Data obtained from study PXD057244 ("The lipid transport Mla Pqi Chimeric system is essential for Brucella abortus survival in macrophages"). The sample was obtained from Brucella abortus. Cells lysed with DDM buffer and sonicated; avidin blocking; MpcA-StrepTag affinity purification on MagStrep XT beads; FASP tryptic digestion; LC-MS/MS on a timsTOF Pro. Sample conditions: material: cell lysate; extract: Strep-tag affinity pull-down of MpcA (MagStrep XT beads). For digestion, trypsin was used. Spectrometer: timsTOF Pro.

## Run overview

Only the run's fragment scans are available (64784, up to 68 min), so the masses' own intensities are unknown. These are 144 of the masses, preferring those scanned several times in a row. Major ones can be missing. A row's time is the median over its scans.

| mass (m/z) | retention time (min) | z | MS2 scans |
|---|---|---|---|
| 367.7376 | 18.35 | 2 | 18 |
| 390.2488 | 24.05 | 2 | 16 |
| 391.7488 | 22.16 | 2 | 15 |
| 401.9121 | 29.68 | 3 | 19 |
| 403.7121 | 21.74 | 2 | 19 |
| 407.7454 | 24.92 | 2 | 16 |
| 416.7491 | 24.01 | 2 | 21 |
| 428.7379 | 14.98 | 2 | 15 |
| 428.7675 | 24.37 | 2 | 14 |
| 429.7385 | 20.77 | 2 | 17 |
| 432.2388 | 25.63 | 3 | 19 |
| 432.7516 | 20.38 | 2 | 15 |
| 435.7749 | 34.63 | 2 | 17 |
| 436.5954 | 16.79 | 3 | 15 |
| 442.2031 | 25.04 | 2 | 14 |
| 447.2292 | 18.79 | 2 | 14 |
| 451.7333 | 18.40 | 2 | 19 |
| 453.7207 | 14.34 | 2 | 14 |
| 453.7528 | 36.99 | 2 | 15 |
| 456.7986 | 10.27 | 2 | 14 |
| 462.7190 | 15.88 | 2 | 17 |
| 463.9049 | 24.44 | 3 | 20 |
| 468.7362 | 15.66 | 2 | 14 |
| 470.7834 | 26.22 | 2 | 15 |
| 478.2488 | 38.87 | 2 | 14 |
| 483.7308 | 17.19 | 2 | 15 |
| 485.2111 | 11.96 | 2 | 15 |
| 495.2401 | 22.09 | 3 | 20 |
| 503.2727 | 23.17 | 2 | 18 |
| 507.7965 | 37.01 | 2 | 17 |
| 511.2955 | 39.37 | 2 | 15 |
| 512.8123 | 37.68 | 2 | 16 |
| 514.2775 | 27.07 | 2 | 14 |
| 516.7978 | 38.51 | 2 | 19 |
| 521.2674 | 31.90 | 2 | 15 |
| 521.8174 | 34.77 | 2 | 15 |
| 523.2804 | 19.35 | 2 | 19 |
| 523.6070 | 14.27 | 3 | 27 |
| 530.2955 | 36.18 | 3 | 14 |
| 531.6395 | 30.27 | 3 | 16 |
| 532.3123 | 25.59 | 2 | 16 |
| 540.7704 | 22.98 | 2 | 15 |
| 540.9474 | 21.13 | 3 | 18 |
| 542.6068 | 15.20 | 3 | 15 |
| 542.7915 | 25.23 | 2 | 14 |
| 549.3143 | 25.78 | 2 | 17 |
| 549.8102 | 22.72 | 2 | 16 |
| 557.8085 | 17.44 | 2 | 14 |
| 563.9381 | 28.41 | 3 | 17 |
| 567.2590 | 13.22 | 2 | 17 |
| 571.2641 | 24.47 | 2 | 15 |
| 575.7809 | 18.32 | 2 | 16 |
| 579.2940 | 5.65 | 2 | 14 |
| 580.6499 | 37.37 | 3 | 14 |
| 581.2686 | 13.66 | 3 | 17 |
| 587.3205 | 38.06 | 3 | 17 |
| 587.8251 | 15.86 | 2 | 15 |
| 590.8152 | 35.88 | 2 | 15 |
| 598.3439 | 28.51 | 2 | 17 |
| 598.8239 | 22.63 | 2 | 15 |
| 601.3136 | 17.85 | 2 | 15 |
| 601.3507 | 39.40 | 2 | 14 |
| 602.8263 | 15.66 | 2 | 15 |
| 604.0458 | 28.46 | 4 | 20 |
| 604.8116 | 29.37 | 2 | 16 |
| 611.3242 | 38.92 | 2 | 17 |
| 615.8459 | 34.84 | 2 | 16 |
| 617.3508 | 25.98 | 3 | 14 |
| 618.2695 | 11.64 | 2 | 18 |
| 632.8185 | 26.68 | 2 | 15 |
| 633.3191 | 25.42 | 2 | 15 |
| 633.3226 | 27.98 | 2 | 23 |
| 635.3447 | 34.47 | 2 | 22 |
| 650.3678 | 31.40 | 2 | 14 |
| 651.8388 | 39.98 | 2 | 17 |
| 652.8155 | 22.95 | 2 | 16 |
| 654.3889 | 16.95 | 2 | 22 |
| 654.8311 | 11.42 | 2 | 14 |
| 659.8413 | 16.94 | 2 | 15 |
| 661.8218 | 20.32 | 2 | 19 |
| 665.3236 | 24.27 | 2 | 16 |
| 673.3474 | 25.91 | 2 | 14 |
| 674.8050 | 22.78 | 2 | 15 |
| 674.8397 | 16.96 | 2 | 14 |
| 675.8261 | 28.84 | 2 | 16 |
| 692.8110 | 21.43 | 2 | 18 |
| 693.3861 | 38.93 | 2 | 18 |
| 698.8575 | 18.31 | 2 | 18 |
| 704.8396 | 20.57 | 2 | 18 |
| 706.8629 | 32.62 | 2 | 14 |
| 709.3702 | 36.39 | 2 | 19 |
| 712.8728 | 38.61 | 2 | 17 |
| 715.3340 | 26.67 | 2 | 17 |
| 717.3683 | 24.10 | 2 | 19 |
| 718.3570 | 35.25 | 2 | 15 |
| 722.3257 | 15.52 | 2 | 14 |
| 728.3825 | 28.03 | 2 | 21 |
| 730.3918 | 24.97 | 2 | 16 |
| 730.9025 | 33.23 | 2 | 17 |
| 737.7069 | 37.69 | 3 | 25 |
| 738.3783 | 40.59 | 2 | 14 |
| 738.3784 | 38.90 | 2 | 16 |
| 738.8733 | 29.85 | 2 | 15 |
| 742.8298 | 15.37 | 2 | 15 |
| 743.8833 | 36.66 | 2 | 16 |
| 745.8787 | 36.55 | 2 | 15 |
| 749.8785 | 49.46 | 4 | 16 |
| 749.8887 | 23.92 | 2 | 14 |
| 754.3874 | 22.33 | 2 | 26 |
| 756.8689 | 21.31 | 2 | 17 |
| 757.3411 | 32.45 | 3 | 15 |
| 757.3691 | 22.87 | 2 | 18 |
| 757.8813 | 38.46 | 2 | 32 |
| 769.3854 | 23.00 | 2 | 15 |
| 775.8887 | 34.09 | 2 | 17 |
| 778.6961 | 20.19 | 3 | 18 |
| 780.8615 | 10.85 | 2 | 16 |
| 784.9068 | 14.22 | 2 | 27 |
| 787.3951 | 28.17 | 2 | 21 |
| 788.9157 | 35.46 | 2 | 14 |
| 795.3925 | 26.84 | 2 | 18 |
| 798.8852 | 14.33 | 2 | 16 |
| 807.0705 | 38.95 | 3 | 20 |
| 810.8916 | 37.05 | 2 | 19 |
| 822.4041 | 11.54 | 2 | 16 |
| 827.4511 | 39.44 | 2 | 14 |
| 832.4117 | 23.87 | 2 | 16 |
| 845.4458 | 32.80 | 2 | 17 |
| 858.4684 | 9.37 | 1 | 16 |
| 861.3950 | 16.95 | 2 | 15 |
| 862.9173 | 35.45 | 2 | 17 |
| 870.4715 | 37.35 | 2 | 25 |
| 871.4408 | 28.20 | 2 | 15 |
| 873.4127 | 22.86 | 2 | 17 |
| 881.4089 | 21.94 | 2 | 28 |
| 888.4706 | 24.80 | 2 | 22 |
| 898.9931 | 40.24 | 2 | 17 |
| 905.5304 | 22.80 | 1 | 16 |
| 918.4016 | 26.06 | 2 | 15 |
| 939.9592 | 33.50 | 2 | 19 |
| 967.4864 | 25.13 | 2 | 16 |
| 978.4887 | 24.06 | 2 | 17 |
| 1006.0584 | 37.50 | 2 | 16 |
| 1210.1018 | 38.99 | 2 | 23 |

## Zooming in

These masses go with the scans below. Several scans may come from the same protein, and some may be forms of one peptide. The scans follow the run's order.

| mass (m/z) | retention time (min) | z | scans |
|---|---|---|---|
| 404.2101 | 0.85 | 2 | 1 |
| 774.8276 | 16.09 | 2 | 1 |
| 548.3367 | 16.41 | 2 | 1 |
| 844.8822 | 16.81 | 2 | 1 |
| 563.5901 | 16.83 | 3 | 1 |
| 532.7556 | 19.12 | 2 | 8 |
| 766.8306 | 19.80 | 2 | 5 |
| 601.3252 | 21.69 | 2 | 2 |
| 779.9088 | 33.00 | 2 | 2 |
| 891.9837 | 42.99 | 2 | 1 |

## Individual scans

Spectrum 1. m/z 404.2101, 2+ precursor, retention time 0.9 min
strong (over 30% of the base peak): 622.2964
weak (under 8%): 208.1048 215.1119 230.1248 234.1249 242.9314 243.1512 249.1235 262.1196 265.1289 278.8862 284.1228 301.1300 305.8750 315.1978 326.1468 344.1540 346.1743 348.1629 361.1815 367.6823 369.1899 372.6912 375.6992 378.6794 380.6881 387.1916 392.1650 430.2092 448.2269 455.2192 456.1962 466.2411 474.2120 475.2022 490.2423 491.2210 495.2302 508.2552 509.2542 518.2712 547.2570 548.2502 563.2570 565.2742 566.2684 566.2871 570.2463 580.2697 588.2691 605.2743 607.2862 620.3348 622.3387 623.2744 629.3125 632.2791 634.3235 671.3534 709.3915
Identified fragments: [(215.1119, "y2-NH3"), (262.1196, "internal GGF"), (344.1540, "y3-NH3"), (361.1815, "y3"), (375.6992, "y7^2+"), (430.2092, "b5-NH3"), (490.2423, "y4-H2O"), (491.2210, "y4-NH3"), (508.2552, "y4"), (548.2502, "y5-NH3"), (565.2742, "y5"), (605.2743, "y6-NH3"), (622.2964, "y6")]
Best match: GKGGFEGR
Certainty: almost certain

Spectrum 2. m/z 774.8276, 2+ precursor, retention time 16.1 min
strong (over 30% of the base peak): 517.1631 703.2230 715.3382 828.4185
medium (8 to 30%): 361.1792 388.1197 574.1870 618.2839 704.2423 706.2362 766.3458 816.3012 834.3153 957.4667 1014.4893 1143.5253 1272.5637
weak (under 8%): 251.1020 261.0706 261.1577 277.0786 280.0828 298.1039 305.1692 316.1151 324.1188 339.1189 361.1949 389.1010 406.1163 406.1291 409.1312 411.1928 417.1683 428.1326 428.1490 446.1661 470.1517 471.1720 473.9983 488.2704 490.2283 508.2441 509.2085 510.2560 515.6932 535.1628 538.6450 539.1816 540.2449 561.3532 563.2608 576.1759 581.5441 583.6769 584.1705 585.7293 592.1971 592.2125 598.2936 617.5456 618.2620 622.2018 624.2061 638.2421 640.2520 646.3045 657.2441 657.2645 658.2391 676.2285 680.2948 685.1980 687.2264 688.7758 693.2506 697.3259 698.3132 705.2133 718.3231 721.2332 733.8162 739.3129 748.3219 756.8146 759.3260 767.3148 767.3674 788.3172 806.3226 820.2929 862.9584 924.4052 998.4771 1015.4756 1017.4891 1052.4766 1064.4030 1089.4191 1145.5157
Identified fragments: [(298.1039, "internal EEG-H2O"), (316.1151, "internal EEG"), (361.1792, "y3"), (388.1197, "b3-H2O"), (406.1291, "b3"), (471.1720, "b4-CH4SO"), (490.2283, "y4"), (517.1631, "b4-H2O"), (535.1628, "b4"), (563.2608, "y10-H2O^2+"), (574.1870, "b5-H2O"), (592.1971, "b5"), (618.2839, "y5"), (697.3259, "y6-H2O"), (698.3132, "y6-NH3"), (703.2230, "b6-H2O"), (715.3382, "y6"), (721.2332, "b6"), (806.3226, "a7"), (816.3012, "b7-H2O"), (828.4185, "y7"), (834.3153, "b7"), (957.4667, "y8"), (1014.4893, "y9"), (1143.5253, "y10"), (1272.5637, "y11")]
Best match: EM[Oxidation]EEGELPQEGER
Certainty: almost certain

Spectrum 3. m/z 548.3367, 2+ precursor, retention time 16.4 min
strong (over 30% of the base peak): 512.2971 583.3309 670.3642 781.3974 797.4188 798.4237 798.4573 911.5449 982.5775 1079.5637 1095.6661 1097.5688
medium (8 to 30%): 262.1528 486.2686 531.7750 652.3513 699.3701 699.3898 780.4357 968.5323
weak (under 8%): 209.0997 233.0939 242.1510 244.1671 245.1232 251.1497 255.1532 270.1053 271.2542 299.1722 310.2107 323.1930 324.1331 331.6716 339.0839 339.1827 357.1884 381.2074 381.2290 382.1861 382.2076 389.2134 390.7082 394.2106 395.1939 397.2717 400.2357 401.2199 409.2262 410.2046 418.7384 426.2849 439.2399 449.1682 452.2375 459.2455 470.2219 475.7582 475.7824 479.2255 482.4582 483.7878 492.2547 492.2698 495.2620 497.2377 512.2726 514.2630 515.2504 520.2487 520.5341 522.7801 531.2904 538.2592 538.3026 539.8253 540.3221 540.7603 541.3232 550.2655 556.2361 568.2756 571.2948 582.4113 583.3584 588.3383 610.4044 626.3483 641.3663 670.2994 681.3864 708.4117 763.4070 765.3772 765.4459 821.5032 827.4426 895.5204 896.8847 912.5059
Identified fragments: [(389.2134, "y4"), (426.2849, "internal IVGR"), (439.2399, "internal RPNA"), (486.2686, "y5"), (539.8253, "precursor-NH3^2+"), (540.3221, "precursor-NH3^2+ isotope"), (582.4113, "a6"), (610.4044, "b6"), (699.3898, "y7"), (798.4573, "y8"), (821.5032, "b8"), (911.5449, "y9"), (982.5775, "y10"), (1095.6661, "precursor")]
Best match: IAIVGRPNAGK
Certainty: almost certain
Probably mixed in: EGLQSALHSR [z=2] - y2 262.1528, y4 512.2971, b5 515.2504, y5 583.3309, y6 670.3642, b7 699.3701, y7 798.4237, y9 968.5323

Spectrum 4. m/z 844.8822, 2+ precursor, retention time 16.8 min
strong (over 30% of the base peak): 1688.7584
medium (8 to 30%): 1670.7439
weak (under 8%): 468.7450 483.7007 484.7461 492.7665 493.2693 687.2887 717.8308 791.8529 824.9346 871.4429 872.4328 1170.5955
Identified fragments: [(492.7665, "y8^2+"), (493.2693, "y8^2+ isotope"), (871.4429, "y7"), (1170.5955, "y10"), (1688.7584, "precursor")]
Best match: EMEEGELPQEGERR
Certainty: about even

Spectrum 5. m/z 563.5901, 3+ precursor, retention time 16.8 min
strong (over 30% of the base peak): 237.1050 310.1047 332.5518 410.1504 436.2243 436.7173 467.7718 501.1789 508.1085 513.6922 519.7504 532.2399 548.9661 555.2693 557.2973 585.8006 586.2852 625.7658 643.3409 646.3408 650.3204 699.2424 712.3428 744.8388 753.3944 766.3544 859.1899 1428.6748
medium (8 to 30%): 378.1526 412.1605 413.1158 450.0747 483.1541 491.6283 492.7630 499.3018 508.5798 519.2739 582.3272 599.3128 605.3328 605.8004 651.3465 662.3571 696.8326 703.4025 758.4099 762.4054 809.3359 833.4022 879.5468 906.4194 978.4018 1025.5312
Identified fragments: [(436.2243, "y7^2+"), (492.7630, "y8^2+"), (585.8006, "y10^2+"), (650.3204, "y11^2+"), (1428.6748, "y12")]
Best match: EMEEGELPQEGERR
Certainty: highly likely

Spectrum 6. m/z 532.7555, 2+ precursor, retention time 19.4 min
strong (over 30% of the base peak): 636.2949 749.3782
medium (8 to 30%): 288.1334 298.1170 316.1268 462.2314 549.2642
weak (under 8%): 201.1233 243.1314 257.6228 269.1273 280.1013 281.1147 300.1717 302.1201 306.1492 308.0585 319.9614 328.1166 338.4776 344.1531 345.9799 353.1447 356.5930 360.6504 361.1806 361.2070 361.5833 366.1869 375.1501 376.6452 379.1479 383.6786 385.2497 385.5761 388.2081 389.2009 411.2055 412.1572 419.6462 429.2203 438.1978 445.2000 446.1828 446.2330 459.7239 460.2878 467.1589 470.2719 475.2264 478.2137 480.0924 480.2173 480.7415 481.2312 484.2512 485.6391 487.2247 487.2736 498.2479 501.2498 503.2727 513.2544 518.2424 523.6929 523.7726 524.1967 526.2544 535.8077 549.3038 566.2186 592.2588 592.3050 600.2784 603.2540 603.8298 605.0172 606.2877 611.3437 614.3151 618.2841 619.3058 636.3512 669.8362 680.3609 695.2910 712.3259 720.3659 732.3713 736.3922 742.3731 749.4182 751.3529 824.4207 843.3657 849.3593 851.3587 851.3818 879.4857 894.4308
Identified fragments: [(201.1233, "internal IS"), (288.1334, "a2"), (298.1170, "b2-H2O"), (300.1717, "internal WI"), (316.1268, "b2"), (344.1531, "y3-NH3"), (361.1806, "y3"), (366.1869, "y7-H2O^2+"), (375.1501, "internal STGE"), (389.2009, "internal ISST"), (411.2055, "b3-H2O"), (429.2203, "b3"), (445.2000, "y4-NH3"), (459.7239, "y8-NH3^2+"), (462.2314, "y4"), (549.2642, "y5"), (618.2841, "y6-H2O"), (636.2949, "y6"), (749.3782, "y7")]
Best match: EWISSTGER
Certainty: almost certain

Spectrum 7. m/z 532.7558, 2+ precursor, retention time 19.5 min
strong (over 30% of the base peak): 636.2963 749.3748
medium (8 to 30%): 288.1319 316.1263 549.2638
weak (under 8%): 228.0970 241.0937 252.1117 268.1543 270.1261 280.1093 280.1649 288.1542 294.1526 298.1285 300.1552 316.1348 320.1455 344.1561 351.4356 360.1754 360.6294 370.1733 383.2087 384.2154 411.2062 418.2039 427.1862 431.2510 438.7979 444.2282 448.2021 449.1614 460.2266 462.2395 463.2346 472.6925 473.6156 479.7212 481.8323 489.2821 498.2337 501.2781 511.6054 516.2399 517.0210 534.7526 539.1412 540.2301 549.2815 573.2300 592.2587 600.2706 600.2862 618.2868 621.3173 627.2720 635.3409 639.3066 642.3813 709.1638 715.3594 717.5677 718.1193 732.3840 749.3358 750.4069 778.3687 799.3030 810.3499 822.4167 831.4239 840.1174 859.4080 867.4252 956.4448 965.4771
The same precursor as scan 6 and at about the same time. Shared peaks include that scan's b2, y4, y5, y6 and y7.
Identified fragments: [(288.1319, "a2"), (288.1542, "internal ISS"), (316.1263, "b2"), (344.1561, "y3-NH3"), (411.2062, "b3-H2O"), (444.2282, "y4-H2O"), (462.2395, "y4"), (498.2337, "b4-H2O"), (516.2399, "b4"), (549.2638, "y5"), (618.2868, "y6-H2O"), (636.2963, "y6"), (749.3748, "y7")]
Best match: EWISSTGER
Certainty: almost certain

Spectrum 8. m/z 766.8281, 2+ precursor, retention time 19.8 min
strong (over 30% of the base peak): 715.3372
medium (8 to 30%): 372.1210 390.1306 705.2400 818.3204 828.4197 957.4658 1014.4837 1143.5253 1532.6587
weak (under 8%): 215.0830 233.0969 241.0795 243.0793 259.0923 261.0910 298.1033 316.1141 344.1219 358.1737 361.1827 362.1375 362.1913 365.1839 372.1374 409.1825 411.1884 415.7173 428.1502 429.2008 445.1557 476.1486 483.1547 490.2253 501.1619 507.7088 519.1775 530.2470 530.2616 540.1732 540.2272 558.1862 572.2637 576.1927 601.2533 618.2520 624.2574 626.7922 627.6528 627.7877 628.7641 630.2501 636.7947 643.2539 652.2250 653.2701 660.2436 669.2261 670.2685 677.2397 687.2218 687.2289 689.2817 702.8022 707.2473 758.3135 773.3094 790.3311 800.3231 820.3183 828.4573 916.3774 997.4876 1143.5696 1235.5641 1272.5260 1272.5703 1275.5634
Against scan 2, this peptide measures about 16.00 Da lighter. Shared peaks include scan 2's y3, y4, y6, y7, y8, y9, y10 and y11. Shifted by that mass: scan 2's b3 to 390.1306, b5 to 576.1927, b6 to 705.2400, b7 to 818.3204.
Identified fragments: [(233.0969, "a2"), (241.0795, "internal EE-H2O"), (243.0793, "b2-H2O"), (259.0923, "internal EE"), (261.0910, "b2"), (298.1033, "internal EEG-H2O"), (316.1141, "internal EEG"), (358.1737, "y6^2+"), (361.1827, "y3"), (362.1375, "a3"), (372.1210, "b3-H2O"), (390.1306, "b3"), (429.2008, "internal EGEL"), (445.1557, "internal EEGE"), (490.2253, "y4"), (501.1619, "b4-H2O"), (519.1775, "b4"), (558.1862, "b5-H2O"), (572.2637, "y10^2+"), (576.1927, "b5"), (601.2533, "y5-NH3"), (627.7877, "y11-H2O^2+"), (636.7947, "y11^2+"), (677.2397, "a6"), (687.2289, "b6-H2O"), (705.2400, "b6"), (715.3372, "y6"), (758.3135, "precursor-NH3^2+"), (790.3311, "a7"), (800.3231, "b7-H2O"), (818.3204, "b7"), (828.4197, "y7"), (957.4658, "y8"), (1014.4837, "y9"), (1143.5253, "y10"), (1272.5703, "y11"), (1532.6587, "precursor")]
Best match: EMEEGELPQEGER
Certainty: almost certain

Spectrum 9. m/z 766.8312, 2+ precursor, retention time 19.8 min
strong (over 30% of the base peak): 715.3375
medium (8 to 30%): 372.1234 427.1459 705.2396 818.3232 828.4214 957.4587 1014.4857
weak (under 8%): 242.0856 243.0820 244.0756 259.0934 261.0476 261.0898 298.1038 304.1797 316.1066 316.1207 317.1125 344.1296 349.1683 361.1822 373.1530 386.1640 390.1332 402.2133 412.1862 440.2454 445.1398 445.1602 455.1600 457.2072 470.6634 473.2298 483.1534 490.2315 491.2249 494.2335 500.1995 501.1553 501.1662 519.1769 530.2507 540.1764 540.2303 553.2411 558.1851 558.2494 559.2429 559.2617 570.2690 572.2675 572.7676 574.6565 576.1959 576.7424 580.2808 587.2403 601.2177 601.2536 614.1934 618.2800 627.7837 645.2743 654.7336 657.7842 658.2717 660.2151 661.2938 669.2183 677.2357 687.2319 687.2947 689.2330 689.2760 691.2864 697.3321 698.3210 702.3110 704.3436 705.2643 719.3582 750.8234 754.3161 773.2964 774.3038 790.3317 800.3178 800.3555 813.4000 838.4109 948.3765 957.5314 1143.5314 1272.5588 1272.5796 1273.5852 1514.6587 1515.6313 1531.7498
Same precursor as scan 8 and at about the same time. Recurring here: that scan's y4, y6, y7, y8, y9, y10, y10^2+ and y11.
Identified fragments: [(243.0820, "b2-H2O"), (259.0934, "internal EE"), (261.0898, "b2"), (349.1683, "y6-H2O^2+"), (361.1822, "y3"), (372.1234, "b3-H2O"), (390.1332, "b3"), (412.1862, "internal PQEG"), (445.1602, "internal EEGE"), (490.2315, "y4"), (501.1662, "b4-H2O"), (519.1769, "b4"), (558.1851, "b5-H2O"), (572.2675, "y10^2+"), (572.7676, "y10^2+ isotope"), (576.1959, "b5"), (601.2536, "y5-NH3"), (618.2800, "y5"), (627.7837, "y11-H2O^2+"), (687.2319, "b6-H2O"), (697.3321, "y6-H2O"), (698.3210, "y6-NH3"), (702.3110, "y12^2+"), (705.2396, "b6"), (715.3375, "y6"), (790.3317, "a7"), (800.3178, "b7-H2O"), (818.3232, "b7"), (828.4214, "y7"), (957.4587, "y8"), (1014.4857, "y9"), (1143.5314, "y10"), (1272.5796, "y11"), (1273.5852, "y11 isotope")]
Best match: EMEEGELPQEGER
Certainty: almost certain

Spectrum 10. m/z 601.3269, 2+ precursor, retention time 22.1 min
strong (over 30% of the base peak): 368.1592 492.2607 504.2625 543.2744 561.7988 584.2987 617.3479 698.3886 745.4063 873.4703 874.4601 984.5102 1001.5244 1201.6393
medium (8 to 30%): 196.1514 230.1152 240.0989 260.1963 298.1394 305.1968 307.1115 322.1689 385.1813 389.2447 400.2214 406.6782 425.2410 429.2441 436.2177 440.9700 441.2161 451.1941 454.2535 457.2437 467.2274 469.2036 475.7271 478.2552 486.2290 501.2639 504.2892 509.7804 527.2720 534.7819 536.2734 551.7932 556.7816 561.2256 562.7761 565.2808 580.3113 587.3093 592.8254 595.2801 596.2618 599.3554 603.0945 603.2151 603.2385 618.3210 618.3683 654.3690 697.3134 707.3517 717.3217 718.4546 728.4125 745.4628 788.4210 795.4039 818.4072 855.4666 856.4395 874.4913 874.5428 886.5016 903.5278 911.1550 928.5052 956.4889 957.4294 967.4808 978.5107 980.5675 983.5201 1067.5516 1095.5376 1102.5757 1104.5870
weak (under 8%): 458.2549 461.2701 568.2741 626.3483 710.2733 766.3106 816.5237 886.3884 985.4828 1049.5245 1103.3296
Identified fragments: [(260.1963, "y2"), (385.1813, "internal QQQ"), (389.2447, "y3"), (429.2441, "a4"), (457.2437, "b4"), (486.2290, "internal TQQQ"), (492.2607, "y8-H2O^2+"), (501.2639, "y8^2+"), (504.2625, "y4"), (543.2744, "y9-NH3^2+"), (551.7932, "y9^2+"), (568.2741, "b5-NH3"), (617.3479, "y5"), (698.3886, "b6"), (745.4063, "y6"), (795.4039, "b7-H2O"), (855.4666, "y7-H2O"), (856.4395, "y7-NH3"), (873.4703, "y7"), (983.5201, "y8-H2O"), (984.5102, "y8-NH3"), (1001.5244, "y8"), (1102.5757, "y9"), (1201.6393, "precursor")]
Best match: VTQQQLDELK
Certainty: almost certain

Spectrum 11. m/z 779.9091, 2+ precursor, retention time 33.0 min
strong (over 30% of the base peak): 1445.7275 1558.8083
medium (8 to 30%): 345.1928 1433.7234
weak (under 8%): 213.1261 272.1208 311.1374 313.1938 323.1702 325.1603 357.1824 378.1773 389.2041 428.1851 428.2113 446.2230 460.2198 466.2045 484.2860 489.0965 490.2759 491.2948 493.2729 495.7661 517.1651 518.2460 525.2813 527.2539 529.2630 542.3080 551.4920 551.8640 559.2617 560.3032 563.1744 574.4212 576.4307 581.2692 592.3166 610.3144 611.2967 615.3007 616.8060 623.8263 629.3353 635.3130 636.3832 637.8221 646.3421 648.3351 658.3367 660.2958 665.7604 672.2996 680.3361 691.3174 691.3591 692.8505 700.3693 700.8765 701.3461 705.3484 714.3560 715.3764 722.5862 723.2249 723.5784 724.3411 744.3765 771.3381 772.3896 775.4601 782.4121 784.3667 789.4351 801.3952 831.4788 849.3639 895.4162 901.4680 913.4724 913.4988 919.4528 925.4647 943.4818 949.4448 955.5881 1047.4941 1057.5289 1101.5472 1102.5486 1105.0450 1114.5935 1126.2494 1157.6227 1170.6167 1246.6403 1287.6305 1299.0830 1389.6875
Identified fragments: no assignments
Best match: none found

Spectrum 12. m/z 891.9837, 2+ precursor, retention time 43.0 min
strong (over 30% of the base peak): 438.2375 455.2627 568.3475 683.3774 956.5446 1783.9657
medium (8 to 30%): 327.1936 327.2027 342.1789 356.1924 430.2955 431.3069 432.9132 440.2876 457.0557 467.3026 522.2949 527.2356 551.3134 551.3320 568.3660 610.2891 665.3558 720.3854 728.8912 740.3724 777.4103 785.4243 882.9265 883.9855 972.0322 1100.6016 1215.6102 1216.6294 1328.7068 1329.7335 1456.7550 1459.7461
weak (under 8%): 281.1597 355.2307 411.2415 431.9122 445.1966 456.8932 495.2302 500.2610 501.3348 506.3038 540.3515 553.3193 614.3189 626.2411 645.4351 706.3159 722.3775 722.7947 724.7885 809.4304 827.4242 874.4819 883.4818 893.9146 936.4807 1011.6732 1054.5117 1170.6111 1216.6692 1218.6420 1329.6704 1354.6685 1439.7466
Identified fragments: no assignments
Best match: no reliable match

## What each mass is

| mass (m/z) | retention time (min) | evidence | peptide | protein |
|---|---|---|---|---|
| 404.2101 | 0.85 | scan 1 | GKGGFEGR | Pseudouridine synthase (Q579N9) |
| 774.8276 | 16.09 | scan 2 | EM[Oxidation]EEGELPQEGER | Pseudouridine synthase (Q579N9) |
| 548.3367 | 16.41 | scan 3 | IAIVGRPNAGK | der |
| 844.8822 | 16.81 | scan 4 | EMEEGELPQEGERR (uncertain) | Pseudouridine synthase (Q579N9), if the peptide is right |
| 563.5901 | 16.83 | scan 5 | EMEEGELPQEGERR | Pseudouridine synthase (Q579N9) |
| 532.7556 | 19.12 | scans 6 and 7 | EWISSTGER | Pseudouridine synthase (Q579N9) |
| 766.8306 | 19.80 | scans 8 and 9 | EMEEGELPQEGER | Pseudouridine synthase (Q579N9) |
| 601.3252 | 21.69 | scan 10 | VTQQQLDELK | Pseudouridine synthase (Q579N9) |
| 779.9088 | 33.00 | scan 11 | unknown | - |
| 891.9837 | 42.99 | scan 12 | unknown | - |

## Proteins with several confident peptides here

- Scans 1, 2, 5, 6, 7, 8, 9 and 10: 5 peptides of Pseudouridine synthase (BruAb2_0201, Q579N9). These scans cover residues 213-222, 337-350, 357-365 and 494-501 of its 581 residues. Scan 4 may belong here too.